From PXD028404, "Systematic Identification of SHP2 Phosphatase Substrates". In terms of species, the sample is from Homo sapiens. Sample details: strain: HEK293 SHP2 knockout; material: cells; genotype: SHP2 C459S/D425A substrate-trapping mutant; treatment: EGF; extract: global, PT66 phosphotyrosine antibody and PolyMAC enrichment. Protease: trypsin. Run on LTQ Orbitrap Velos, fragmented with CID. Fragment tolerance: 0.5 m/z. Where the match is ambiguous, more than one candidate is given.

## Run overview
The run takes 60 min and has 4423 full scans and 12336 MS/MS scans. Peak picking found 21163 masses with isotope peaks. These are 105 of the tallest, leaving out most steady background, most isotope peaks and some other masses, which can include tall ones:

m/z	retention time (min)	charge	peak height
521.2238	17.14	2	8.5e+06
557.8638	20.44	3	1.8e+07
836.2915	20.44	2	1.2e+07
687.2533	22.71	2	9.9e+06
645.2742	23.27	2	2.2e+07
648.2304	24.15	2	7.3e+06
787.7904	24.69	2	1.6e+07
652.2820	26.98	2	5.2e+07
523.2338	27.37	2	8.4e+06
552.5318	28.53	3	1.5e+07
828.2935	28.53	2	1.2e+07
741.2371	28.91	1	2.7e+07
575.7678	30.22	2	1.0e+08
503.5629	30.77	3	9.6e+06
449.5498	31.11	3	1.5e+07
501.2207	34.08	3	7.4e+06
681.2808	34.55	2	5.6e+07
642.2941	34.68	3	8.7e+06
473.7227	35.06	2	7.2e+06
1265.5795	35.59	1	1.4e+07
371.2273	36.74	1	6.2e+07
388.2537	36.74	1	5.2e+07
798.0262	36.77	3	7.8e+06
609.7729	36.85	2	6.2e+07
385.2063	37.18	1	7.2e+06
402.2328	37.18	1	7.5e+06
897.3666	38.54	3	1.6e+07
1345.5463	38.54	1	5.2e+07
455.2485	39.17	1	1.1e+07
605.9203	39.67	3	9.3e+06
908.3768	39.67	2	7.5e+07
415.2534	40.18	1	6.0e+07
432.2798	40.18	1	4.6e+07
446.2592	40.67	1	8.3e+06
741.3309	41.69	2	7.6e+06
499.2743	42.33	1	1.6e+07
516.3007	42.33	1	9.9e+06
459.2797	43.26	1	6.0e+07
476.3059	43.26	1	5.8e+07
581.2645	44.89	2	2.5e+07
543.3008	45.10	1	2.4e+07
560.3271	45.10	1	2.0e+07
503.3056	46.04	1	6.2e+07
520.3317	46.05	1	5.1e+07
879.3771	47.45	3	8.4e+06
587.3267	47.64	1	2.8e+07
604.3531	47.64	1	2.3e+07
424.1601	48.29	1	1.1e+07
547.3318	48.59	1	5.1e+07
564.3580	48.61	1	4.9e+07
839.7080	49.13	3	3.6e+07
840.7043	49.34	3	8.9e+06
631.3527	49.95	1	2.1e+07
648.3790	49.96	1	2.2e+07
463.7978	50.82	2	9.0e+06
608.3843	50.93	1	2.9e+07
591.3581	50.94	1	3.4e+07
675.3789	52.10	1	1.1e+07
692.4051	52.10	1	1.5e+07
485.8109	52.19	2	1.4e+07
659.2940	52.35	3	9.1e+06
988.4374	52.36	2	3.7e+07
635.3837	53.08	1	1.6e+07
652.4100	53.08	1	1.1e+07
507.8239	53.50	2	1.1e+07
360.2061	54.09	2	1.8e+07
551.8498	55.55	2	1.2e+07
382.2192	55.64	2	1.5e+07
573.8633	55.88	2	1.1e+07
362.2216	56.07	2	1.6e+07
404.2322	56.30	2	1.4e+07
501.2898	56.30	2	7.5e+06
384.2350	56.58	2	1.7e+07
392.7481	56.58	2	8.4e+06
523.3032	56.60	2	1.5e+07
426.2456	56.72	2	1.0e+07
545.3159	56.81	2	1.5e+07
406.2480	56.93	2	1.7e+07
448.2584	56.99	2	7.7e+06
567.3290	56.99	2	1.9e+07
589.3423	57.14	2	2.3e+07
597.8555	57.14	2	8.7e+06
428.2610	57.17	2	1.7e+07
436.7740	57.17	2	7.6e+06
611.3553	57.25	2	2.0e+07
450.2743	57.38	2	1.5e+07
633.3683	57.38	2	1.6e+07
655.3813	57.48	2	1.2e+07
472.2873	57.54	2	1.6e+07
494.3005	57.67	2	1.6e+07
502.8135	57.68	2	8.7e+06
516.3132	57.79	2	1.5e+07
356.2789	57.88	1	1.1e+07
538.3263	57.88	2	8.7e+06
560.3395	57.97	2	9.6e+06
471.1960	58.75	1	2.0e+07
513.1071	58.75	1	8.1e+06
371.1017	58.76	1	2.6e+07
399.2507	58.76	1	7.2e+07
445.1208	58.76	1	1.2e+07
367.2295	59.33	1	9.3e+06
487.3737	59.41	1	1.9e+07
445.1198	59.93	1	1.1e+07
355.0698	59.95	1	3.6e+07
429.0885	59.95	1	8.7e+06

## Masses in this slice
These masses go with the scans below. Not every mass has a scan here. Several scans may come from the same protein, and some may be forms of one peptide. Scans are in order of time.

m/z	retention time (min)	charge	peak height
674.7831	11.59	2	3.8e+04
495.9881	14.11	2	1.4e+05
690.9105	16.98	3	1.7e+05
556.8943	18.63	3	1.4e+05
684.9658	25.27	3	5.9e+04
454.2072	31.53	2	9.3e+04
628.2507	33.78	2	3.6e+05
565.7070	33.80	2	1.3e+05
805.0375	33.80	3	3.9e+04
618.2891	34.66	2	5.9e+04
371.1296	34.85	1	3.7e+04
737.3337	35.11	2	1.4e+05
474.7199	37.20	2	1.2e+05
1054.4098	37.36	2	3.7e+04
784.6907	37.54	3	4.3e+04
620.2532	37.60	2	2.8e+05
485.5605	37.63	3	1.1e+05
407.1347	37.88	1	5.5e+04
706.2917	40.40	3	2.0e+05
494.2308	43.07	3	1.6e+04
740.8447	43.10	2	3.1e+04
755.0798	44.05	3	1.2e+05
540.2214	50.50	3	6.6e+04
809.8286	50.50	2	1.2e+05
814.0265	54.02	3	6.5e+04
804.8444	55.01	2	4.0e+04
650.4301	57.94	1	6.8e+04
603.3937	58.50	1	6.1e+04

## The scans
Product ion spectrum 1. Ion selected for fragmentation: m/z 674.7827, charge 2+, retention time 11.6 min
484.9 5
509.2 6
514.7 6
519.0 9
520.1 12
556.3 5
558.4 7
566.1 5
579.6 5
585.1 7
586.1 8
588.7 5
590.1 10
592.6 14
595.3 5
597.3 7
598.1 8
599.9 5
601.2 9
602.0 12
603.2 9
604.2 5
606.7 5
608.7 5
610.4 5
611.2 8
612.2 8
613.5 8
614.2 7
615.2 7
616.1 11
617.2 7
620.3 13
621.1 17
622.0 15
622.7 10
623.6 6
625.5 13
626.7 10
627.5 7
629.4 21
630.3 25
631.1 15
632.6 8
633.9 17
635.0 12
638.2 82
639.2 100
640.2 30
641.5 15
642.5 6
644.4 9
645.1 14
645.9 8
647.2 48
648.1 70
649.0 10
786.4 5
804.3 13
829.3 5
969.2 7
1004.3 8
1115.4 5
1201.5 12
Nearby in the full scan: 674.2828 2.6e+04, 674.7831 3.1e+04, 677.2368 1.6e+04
Fragment matches: y3 519.0; y4-H2O 630.3; y4 648.1; y4+i 649.0; y5-H2O 786.4; y5 804.3; b7 829.3; y7 1004.3; y8-NH3 1115.4; b9 1201.5
Matches: {"SQQAEREY[Phospho]EK as its M+1 isotope": "99%"}
Protein: Plexin-B2 (PLXNB2, O15031)

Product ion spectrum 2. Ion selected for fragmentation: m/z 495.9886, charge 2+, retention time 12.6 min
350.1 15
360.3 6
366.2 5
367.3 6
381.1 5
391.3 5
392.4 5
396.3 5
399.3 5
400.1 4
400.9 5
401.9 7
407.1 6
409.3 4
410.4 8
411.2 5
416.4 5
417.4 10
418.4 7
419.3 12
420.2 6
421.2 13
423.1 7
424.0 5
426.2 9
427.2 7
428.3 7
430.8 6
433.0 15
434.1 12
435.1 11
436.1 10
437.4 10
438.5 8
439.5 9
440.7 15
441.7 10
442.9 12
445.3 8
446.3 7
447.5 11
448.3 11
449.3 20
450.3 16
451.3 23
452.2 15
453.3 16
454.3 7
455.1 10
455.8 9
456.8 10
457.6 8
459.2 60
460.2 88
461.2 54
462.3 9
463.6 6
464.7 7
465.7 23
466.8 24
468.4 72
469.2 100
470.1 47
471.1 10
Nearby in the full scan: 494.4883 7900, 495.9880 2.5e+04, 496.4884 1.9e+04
Fragment matches: -
Matches: no confident match

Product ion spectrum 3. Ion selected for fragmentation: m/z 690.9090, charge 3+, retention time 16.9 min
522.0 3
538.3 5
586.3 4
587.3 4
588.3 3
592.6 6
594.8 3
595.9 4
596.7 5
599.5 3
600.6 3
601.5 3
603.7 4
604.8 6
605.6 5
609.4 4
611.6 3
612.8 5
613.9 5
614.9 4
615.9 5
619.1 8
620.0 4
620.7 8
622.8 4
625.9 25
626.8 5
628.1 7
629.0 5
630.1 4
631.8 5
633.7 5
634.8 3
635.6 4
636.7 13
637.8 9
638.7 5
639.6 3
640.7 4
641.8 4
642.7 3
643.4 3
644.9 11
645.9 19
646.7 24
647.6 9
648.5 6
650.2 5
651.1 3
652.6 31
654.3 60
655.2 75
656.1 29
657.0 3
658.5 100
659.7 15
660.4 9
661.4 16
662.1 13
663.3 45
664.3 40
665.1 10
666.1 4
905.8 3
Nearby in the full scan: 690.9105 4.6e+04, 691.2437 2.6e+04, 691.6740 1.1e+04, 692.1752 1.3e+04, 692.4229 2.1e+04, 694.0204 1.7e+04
Fragment matches: b5 586.3; p-H3PO4(3+) 658.5
Matches: {"RSDVQEES[Phospho]EGS[Phospho]DTDDNK": "40%", "RSDVQEES[Phospho]EGSDT[Phospho]DDNK": "20%", "RS[Phospho]DVQEESEGS[Phospho]DTDDNK": "15%", "RSDVQEESEGS[Phospho]DT[Phospho]DDNK": "5%", "other": "20%"}
The site of the modification is ambiguous.
Protein: Tyrosine-protein kinase BAZ1B (BAZ1B, Q9UIG0), if the peptide is right

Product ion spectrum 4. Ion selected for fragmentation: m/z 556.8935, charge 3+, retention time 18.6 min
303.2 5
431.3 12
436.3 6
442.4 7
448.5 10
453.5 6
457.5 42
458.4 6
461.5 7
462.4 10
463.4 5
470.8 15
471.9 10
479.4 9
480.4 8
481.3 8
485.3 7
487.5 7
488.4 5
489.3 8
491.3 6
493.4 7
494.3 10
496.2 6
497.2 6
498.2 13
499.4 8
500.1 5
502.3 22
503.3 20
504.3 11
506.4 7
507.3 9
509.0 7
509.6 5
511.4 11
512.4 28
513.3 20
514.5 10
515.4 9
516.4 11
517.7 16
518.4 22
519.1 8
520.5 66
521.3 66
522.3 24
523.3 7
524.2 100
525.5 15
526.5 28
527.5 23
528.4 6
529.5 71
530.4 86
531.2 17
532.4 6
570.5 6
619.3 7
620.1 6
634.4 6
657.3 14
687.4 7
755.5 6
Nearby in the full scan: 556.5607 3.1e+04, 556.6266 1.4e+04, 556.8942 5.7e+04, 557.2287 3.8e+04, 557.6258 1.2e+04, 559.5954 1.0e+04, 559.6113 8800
Fragment matches: y2 303.2; y3 431.3; y8(2+) 457.5; b10-H3PO4(2+) 470.8; y4 502.3; p-H3PO4(3+) 524.2; b7-H3PO4 657.3; y6 687.4
Matches: {"NEGSES[Phospho]APEGQAQQR as its M+1 isotope": "60%", "NEGS[Phospho]ESAPEGQAQQR as its M+1 isotope": "10%", "other": "30%"}
The site of the modification is ambiguous.
Protein: Y-box-binding protein 1 (YBX1, P67809), if the peptide is right

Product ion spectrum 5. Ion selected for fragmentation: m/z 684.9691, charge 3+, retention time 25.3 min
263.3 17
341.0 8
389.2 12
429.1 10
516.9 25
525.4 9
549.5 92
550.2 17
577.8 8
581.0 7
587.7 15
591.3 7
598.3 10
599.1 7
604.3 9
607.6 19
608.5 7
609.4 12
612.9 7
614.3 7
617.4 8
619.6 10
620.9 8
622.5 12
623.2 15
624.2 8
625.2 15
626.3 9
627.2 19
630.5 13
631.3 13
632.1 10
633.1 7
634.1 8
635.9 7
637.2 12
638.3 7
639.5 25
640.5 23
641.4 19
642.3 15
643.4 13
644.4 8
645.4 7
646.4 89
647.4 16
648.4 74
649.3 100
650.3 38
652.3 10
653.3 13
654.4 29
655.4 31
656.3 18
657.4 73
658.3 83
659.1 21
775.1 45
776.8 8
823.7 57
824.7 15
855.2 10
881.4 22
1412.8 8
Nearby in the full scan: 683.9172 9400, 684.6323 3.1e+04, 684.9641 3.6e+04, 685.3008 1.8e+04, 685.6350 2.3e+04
Fragment matches: -
Matches: unknown

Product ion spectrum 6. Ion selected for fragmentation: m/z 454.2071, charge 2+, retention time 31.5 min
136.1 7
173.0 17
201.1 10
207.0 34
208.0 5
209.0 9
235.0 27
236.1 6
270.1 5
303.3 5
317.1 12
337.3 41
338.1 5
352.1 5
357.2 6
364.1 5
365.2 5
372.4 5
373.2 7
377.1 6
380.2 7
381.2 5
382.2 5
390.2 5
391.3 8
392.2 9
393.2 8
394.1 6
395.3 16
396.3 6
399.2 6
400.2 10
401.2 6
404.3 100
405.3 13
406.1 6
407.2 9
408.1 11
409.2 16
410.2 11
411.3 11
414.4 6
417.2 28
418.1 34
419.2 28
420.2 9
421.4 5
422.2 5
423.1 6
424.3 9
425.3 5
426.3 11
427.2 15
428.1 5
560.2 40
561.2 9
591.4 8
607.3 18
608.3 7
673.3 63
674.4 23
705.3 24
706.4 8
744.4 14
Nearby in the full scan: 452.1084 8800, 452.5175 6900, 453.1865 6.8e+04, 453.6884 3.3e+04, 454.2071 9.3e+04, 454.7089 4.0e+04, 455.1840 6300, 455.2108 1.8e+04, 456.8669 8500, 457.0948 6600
Fragment matches: a2 207.0; b2 235.0; y3 317.1; y5(2+) 337.3; y4 560.2; y4+i 561.2; b4 591.4; y5 673.3; y5+i 674.4; y6 744.4
Matches: {"YALY[Phospho]AAR": "95%"}
Protein: Ubiquitin carboxyl-terminal hydrolase 42 (USP42, Q9H9J4)

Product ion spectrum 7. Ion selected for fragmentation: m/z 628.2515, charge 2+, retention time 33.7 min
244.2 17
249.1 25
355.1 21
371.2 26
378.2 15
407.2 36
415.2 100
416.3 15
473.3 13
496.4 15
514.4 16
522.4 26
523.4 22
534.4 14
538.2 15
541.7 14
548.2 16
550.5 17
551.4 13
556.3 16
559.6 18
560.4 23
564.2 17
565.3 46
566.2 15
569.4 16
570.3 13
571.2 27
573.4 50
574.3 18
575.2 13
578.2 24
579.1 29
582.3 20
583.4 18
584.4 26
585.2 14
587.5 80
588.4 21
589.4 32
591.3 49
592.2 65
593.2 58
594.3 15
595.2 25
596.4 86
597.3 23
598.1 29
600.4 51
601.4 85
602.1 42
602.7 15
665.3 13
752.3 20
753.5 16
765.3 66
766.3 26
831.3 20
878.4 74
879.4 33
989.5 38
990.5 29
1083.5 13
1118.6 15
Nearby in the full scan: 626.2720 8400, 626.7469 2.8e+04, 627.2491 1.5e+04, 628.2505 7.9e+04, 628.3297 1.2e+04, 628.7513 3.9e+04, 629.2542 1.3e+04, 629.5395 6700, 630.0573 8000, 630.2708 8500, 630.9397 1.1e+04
Fragment matches: y2 244.2; b2 249.1; b3 378.2; y3 407.2; b4-H2O 473.3; y4 522.4; y5 765.3; y5+i 766.3; b6-H2O 831.3; y6 878.4; y6+i 879.4
Matches: {"M[Oxidation]TELY[Phospho]DYPK": "80%", "M[Oxidation]TELYDY[Phospho]PK": "20%"}
The site of the modification is ambiguous.
Protein: Prolyl endopeptidase (PREP, P48147)

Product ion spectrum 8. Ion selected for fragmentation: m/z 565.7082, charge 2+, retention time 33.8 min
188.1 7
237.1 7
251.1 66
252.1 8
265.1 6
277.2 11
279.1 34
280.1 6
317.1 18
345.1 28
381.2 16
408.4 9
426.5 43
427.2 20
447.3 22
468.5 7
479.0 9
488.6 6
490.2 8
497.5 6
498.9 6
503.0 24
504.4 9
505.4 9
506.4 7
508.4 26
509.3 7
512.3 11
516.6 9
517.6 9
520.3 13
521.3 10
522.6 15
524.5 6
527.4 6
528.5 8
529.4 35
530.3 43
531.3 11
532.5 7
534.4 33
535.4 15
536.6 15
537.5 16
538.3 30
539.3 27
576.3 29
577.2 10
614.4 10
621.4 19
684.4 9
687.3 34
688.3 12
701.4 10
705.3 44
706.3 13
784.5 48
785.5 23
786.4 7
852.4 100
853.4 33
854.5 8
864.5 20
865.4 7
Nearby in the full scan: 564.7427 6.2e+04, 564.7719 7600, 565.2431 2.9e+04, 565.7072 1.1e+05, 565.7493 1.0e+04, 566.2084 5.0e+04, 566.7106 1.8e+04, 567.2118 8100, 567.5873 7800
Fragment matches: a2 251.1; b2 279.1; y3 447.3; y7(2+) 508.4; a4 527.4; y4 576.3; y4+i 577.2; b5 684.4; y5 705.3; y5+i 706.3; y6 852.4; y6+i 853.4
Matches: {"DYFEEY[Phospho]GK": "98%"}
Protein: Heterogeneous nuclear ribonucleoproteins A2/B1 (HNRNPA2B1, P22626)

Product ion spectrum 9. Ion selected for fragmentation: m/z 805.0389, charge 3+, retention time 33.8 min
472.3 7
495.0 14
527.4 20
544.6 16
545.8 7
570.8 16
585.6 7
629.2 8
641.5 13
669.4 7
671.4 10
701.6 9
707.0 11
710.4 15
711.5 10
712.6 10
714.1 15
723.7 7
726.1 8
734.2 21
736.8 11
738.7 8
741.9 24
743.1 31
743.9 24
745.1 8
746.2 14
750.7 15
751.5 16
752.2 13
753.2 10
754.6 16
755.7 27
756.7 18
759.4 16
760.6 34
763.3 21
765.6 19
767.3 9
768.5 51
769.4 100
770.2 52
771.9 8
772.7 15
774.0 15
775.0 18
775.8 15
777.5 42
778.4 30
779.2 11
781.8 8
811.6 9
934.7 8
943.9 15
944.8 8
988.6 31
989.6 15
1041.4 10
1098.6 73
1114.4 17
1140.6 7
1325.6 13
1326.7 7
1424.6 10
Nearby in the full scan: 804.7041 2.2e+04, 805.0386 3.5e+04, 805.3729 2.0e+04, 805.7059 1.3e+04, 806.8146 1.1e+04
Fragment matches: y9(2+) 495.0; y5 527.4; y10(2+) 544.6; y6 641.5; y12(2+) 723.7; y19(3+) 743.1; b7 811.6; b16-H2O(2+) 934.7; b16(2+) 943.9; y9 988.6; y9+i 989.6; y19(2+) 1114.4; b11 1325.6; b11+i 1326.7; b12 1424.6
Matches: {"ANPQERDGVY[Phospho]DVPLHNPPDAK as its M+1 isotope": "60%", "ANPQERDGVY[Phospho]DVPLHN[Deamidated]PPDAK": "20%", "other": "20%"}
A deamidated peptide is hard to tell from a heavier isotope of the unmodified one.
Protein: Enhancer of filamentation 1 (NEDD9, Q14511), if the peptide is right

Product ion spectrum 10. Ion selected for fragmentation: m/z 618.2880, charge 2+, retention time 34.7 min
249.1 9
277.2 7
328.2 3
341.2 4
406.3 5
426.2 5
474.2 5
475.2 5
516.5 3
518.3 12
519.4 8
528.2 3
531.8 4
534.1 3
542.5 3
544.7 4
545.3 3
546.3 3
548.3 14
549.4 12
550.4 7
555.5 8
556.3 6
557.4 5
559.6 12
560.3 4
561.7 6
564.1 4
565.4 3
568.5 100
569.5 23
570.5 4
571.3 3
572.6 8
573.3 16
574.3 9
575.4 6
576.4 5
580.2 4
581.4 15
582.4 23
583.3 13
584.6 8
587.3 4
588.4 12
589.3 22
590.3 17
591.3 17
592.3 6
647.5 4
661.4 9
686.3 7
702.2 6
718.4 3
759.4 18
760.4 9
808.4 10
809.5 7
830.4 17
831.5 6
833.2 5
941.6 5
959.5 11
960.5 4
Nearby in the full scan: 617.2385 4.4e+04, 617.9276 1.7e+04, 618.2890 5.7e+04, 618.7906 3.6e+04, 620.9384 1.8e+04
Fragment matches: a2 249.1; b2 277.2; b3 406.3; y3 518.3; y4 589.3; b6 647.5; b7 718.4; y6 759.4; y6+i 760.4; y7 830.4; y7+i 831.5; y8 959.5; y8+i 960.5
Matches: {"LYEAGLAY[Phospho]QK": "99%"}
Protein: Leucine--tRNA ligase, mitochondrial (LARS2, Q15031)

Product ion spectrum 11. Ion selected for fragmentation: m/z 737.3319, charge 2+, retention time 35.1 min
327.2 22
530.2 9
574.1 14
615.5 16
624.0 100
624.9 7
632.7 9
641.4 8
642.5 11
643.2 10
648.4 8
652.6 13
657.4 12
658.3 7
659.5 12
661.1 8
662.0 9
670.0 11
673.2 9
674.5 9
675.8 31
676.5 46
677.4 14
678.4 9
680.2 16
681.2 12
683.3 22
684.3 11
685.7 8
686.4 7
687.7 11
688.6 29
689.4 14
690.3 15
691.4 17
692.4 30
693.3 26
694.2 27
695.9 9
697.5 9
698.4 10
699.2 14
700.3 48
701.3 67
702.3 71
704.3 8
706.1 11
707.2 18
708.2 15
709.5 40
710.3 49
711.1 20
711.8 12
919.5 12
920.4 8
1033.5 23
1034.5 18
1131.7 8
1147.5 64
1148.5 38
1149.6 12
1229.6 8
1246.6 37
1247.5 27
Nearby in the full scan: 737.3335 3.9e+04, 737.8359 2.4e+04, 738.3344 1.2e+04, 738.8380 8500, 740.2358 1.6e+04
Fragment matches: b3 327.2; y10(2+) 624.0; p-H3PO4(2+) 688.6; b6-H2O 700.3; y7 919.5; y7+i 920.4; y8 1033.5; y8+i 1034.5; y9 1147.5; y9+i 1148.5; b11-H3PO4 1229.6; y10 1246.6; y10+i 1247.5
Matches: {"NIVNNYS[Phospho]EAEIK": "50%", "NIVNNY[Phospho]SEAEIK": "45%"}
The site of the modification is ambiguous.
Protein: Epsin-2 (EPN2, O95208)

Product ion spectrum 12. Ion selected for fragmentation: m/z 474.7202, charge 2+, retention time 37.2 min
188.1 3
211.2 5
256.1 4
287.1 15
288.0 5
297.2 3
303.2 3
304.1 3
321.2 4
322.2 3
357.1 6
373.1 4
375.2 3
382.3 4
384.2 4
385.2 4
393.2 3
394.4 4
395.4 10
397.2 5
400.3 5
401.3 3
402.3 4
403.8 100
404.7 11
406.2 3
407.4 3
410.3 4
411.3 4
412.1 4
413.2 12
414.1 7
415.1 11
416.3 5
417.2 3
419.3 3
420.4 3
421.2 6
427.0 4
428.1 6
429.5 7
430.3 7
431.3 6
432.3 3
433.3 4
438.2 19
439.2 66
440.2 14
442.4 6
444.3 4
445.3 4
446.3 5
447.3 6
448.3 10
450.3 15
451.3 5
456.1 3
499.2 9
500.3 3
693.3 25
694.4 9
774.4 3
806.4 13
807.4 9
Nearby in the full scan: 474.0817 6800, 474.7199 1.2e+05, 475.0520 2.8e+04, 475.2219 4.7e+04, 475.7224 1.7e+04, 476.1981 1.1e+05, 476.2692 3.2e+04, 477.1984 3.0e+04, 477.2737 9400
Fragment matches: b3 256.1; y2 303.2; y5(2+) 403.8; y3-NH3 433.3; y6(2+) 439.2; y3 450.3; y3+i 451.3; b4 499.2; b4+i 500.3; y4 693.3; y4+i 694.4; b6 774.4; y5 806.4
Matches: {"AALY[Phospho]FQR": "99%"}
Protein: Cell division cycle protein 23 homolog (CDC23, Q9UJX2)

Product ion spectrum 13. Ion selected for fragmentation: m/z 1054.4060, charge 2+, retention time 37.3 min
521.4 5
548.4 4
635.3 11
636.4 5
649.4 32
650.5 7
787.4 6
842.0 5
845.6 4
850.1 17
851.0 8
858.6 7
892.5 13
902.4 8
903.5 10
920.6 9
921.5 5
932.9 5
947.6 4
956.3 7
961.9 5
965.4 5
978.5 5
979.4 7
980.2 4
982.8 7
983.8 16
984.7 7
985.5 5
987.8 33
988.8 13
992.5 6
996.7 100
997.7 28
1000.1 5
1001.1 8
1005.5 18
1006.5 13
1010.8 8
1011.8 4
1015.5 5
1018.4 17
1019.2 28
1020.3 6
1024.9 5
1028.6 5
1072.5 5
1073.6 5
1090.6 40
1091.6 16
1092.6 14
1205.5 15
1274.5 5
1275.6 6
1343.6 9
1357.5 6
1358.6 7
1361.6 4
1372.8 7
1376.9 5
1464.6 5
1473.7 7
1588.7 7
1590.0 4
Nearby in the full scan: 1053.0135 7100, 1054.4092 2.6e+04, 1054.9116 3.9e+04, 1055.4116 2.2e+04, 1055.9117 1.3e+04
Fragment matches: y6 548.4; b5 635.3; b5+i 636.4; y7 649.4; y7+i 650.5; y8 892.5; b7 903.5; p-H3PO4(2+) 1005.5; b8 1018.4; y10-H2O 1072.5; y10 1090.6; y10+i 1091.6; y11 1205.5; y12-H3PO4 1274.5; b11-H3PO4 1361.6; y13 1473.7; y14 1588.7
Matches: {"YLQDDTS[Phospho]DPTY[Phospho]TSSLGGK": "40%", "YLQDDT[Phospho]SDPTY[Phospho]TSSLGGK": "25%", "Y[Phospho]LQDDTSDPTY[Phospho]TSSLGGK": "10%", "other": "25%"}
The site of the modification is ambiguous.
Protein: Ephrin type-B receptor 1 (EPHB1, P54762), if the peptide is right

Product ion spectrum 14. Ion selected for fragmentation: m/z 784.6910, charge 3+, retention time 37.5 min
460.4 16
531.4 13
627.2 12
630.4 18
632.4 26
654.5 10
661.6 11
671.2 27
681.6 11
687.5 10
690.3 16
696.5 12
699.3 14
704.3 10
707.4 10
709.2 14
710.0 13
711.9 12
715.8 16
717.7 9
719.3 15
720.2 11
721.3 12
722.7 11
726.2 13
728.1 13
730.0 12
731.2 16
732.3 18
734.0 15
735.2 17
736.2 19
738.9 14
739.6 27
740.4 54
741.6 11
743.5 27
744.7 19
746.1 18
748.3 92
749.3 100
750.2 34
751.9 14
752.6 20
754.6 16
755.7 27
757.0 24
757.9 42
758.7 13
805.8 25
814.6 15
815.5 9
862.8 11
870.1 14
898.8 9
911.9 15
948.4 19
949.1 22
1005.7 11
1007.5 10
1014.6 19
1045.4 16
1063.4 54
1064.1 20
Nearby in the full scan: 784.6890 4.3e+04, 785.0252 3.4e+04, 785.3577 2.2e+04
Fragment matches: y4 460.4; y5 531.4; y6 630.4; y7 743.5; y8 814.6; y8+i 815.5; y18(2+) 1005.7; y19(2+) 1063.4
Matches: {"NIDDGTSDRPY[Phospho]SHALVAGIDR": "65%", "NIDDGTSDRPYS[Phospho]HALVAGIDR": "10%", "NIDDGTS[Phospho]DRPYSHALVAGIDR": "5%", "NIDDGT[Phospho]SDRPYSHALVAGIDR": "5%"}
The site of the modification is ambiguous.
Protein: Large ribosomal subunit protein eL27 (RPL27, P61353)

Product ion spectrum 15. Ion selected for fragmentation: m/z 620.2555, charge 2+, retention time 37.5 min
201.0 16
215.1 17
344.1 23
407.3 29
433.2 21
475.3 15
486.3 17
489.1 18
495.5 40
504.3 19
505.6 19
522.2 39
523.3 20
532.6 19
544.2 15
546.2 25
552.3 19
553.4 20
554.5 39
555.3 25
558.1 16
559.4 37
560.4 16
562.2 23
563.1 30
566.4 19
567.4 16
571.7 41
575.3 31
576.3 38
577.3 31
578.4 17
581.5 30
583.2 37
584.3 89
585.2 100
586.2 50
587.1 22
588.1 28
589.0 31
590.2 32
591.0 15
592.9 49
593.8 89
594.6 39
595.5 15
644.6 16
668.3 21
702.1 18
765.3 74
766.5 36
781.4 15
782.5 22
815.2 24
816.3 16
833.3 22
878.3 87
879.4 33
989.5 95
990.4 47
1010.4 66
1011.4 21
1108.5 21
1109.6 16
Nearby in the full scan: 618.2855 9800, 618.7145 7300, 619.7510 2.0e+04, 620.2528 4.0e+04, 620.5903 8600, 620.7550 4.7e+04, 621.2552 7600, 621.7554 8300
Fragment matches: b2-H2O 215.1; b3-H2O 344.1; y3 407.3; b4 475.3; y7(2+) or y4-H2O 504.3; y4 522.2; y5 765.3; y5+i 766.5; b6-H2O 815.2; b6-H2O+i 816.3; b6 833.3; y6 878.3; y6+i 879.4; y8 1108.5; y8+i 1109.6
Matches: {"MTELY[Phospho]DYPK": "99%"}
Protein: Prolyl endopeptidase (PREP, P48147)

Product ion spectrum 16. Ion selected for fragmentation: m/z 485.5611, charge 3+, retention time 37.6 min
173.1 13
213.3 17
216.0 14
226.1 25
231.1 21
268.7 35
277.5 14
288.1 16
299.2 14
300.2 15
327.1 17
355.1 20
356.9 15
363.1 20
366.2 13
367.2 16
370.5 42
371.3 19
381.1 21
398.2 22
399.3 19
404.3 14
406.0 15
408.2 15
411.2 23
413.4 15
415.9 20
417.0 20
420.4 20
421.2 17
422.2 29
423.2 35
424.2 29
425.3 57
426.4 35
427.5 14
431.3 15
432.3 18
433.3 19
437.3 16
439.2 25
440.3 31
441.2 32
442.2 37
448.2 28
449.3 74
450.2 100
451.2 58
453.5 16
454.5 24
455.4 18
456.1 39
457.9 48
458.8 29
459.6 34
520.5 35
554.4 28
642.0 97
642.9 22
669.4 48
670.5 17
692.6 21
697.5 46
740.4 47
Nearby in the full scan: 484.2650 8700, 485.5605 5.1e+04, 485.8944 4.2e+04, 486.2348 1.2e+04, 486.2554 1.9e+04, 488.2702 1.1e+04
Fragment matches: b2 173.1; y2 288.1; b3-H2O 398.2; y7(2+) 420.4; y3 425.3; y9(2+) 520.5; y4 554.4; y10(2+) 642.0; y5 669.4; y5+i 670.5; y11(2+) 692.6; y6 740.4
Matches: {"ATY[Phospho]LSVADEHLR": "70%", "ATYLS[Phospho]VADEHLR": "25%"}
The site of the modification is ambiguous.
Protein: Protein tweety homolog 2 (TTYH2, Q9BSA4)

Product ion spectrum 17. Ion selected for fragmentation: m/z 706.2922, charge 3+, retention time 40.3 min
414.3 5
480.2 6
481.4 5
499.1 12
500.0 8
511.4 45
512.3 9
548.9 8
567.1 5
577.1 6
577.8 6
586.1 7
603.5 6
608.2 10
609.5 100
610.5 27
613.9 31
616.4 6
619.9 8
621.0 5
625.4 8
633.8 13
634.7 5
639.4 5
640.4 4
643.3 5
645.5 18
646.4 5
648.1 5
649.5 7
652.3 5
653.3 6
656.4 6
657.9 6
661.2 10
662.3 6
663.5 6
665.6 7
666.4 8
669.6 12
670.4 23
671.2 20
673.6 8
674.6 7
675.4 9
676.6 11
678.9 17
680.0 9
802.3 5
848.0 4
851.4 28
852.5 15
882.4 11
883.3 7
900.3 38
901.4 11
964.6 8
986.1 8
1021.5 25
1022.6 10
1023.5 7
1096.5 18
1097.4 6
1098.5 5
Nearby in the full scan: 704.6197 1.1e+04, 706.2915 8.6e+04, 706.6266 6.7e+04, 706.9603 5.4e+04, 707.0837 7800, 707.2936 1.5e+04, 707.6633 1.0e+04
Fragment matches: y4 480.2; y8(2+) 511.4; b10(2+) 548.9; y5 608.2; y10(2+) 609.5; b12(2+) 633.8; b8-H3PO4 802.3; b15(2+) 848.0; y6 851.4; y6+i 852.5; b8-H2O 882.4; b8 900.3; b8+i 901.4; y7 964.6; b17(2+) 986.1; y8 1021.5; y8+i 1022.6; b10 1096.5; b10+i 1097.4
Matches: {"RSDS[Phospho]ASSEPVGIY[Phospho]QGFEK": "35%", "RS[Phospho]DSASSEPVGIY[Phospho]QGFEK": "30%", "RSDSAS[Phospho]SEPVGIY[Phospho]QGFEK": "25%", "RSDSASS[Phospho]EPVGIY[Phospho]QGFEK": "5%"}
The site of the modification is ambiguous.
Protein: Protein kinase C delta type (PRKCD, Q05655)

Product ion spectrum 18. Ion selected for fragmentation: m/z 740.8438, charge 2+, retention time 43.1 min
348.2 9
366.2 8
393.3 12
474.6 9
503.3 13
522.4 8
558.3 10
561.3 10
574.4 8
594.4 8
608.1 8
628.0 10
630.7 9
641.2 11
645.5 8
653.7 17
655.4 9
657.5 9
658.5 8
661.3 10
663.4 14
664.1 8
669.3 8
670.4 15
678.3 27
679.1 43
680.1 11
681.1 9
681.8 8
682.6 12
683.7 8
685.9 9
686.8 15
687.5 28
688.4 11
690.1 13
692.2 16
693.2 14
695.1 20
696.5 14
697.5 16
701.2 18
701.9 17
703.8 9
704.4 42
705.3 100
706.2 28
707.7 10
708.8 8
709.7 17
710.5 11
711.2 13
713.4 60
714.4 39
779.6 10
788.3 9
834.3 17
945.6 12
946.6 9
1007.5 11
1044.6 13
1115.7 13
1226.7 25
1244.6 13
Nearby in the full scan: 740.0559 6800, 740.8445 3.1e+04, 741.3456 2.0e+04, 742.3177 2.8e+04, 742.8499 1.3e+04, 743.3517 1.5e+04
Fragment matches: b3-H2O 348.2; b3 366.2; y9(2+) 558.3; y7 945.6; b8 1007.5; y8 1044.6; y9 1115.7; y10 1244.6
Matches: {"HVEAVY[Phospho]IDIADR": "90%"}
Protein: Phosphatidylinositol transfer protein alpha isoform (PITPNA, Q00169)

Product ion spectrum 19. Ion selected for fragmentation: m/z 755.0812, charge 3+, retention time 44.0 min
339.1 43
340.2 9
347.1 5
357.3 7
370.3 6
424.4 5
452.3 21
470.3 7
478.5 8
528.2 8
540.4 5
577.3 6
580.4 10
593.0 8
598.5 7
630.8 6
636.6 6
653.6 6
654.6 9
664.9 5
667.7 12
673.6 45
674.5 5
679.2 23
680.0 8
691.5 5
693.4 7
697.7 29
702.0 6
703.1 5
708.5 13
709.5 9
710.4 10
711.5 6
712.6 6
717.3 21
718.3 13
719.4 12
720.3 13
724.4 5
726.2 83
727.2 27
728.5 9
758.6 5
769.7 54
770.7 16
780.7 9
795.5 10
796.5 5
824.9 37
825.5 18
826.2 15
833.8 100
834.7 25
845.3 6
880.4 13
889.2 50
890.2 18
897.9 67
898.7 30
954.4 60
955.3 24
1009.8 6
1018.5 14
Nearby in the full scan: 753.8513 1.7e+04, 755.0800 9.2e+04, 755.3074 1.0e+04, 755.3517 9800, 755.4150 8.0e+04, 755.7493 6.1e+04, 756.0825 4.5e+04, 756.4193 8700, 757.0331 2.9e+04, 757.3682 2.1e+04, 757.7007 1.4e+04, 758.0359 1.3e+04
Fragment matches: -
Matches: unidentified

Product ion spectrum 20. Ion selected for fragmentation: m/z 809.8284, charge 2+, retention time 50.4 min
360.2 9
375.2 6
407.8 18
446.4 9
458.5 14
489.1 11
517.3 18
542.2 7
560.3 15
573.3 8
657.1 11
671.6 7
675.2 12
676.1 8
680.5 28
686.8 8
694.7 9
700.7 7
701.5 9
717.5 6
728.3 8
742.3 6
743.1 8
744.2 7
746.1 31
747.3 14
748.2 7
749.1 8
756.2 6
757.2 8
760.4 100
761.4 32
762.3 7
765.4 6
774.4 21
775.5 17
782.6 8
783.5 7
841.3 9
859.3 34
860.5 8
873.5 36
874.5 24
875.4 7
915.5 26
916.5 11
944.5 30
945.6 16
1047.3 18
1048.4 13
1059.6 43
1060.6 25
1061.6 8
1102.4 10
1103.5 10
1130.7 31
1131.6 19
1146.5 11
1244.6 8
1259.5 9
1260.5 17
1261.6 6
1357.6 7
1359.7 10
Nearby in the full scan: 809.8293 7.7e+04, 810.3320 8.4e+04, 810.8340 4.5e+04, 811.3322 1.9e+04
Fragment matches: b3 360.2; y3 375.2; y4 446.4; b4 489.1; y5 517.3; b5-H2O 542.2; b5 560.3; b6-H2O 657.1; b6 675.2; b7-H2O 728.3; y6-H2O 742.3; b7 746.1; b7+i 747.3; y6 760.4; y6+i 761.4; b8-H2O 841.3; b8 859.3; b8+i 860.5; y7 873.5; y7+i 874.5; y8 944.5; y8+i 945.6; y9 1059.6; y9+i 1060.6; b9 1102.4; y10 1130.7; y10+i 1131.6; b11 1244.6; y11 1259.5; b12 1357.6
Matches: {"DDEEADAIY[Phospho]AALDK": "99%"}
Protein: Pre-mRNA-processing factor 6 (PRPF6, O94906)

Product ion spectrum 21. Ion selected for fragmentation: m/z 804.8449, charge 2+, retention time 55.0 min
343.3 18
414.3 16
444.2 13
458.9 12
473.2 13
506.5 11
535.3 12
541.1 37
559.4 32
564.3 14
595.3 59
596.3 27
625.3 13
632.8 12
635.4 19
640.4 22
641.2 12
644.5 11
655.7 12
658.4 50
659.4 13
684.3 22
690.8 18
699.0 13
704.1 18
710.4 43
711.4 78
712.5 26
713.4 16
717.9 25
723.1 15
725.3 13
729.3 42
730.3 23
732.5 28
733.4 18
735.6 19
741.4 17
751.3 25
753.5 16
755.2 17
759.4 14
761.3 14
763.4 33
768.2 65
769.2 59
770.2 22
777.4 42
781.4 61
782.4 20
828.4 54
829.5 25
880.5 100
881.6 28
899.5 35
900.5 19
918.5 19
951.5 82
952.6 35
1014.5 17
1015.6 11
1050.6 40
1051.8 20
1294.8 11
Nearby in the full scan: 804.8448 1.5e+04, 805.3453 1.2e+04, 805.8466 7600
Fragment matches: b4 559.4; y5 595.3; y5+i 596.3; b5-H2O 640.4; b5 658.4; b5+i 659.4; y12(2+) 704.1; y6 710.4; b6-H2O 711.4; b6-H2O+i 712.5; b6 729.3; b6+i 730.3; y7 781.4; y7+i 782.4; b7 828.4; b7+i 829.5; y8 880.5; y8+i 881.6; b8 899.5; b8+i 900.5; y9 951.5; y9+i 952.6; b9 1014.5; b9+i 1015.6; y10 1050.6; y10+i 1051.8
Matches: {"DSLY[Phospho]VAVADFEGDK": "90%", "DS[Phospho]LYVAVADFEGDK": "5%"}
The site of the modification is ambiguous.
Protein: SH3 and PX domain-containing protein 2B (SH3PXD2B, A1X283)

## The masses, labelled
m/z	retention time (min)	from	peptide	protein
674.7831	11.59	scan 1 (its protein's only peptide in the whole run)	SQQAEREY[Phospho]EK as its M+1 isotope	PLXNB2 (rests on one peptide)
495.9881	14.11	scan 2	unassigned	-
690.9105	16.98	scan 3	RSDVQEES[Phospho]EGS[Phospho]DTDDNK (only a guess)	BAZ1B, if the peptide is right
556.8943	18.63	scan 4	NEGSES[Phospho]APEGQAQQR as its M+1 isotope (uncertain)	YBX1, if the peptide is right
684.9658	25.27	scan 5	unassigned	-
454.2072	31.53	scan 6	YALY[Phospho]AAR	USP42
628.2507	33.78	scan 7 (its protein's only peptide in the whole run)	M[Oxidation]TELY[Phospho]DYPK (site uncertain)	PREP (rests on one peptide)
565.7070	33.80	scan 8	DYFEEY[Phospho]GK	HNRNPA2B1
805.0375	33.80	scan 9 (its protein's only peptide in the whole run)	ANPQERDGVY[Phospho]DVPLHNPPDAK as its M+1 isotope (uncertain)	NEDD9, if the peptide is right (rests on one peptide)
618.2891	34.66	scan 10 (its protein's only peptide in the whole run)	LYEAGLAY[Phospho]QK	LARS2 (rests on one peptide)
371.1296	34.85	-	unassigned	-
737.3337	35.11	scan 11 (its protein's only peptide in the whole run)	NIVNNYS[Phospho]EAEIK (site uncertain)	EPN2 (rests on one peptide)
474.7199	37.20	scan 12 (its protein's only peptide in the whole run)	AALY[Phospho]FQR	CDC23 (rests on one peptide)
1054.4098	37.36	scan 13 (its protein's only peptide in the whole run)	YLQDDTS[Phospho]DPTY[Phospho]TSSLGGK (only a guess)	EPHB1, if the peptide is right (rests on one peptide)
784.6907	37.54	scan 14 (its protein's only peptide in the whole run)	NIDDGTSDRPY[Phospho]SHALVAGIDR (site uncertain)	RPL27 (rests on one peptide)
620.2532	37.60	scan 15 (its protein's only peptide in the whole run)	MTELY[Phospho]DYPK	PREP (rests on one peptide)
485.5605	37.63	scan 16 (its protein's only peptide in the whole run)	ATY[Phospho]LSVADEHLR (site uncertain)	TTYH2 (rests on one peptide)
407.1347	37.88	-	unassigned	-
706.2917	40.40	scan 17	RSDS[Phospho]ASSEPVGIY[Phospho]QGFEK (site uncertain)	PRKCD
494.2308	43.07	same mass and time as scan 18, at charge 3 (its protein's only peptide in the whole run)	HVEAVY[Phospho]IDIADR	PITPNA (rests on one peptide)
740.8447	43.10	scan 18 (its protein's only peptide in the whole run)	HVEAVY[Phospho]IDIADR	PITPNA (rests on one peptide)
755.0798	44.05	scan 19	unassigned	-
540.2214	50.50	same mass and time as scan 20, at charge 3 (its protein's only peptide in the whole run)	DDEEADAIY[Phospho]AALDK	PRPF6 (rests on one peptide)
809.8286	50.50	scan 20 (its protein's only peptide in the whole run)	DDEEADAIY[Phospho]AALDK	PRPF6 (rests on one peptide)
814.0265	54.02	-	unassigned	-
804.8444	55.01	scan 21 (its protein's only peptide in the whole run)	DSLY[Phospho]VAVADFEGDK (site uncertain)	SH3PXD2B (rests on one peptide)
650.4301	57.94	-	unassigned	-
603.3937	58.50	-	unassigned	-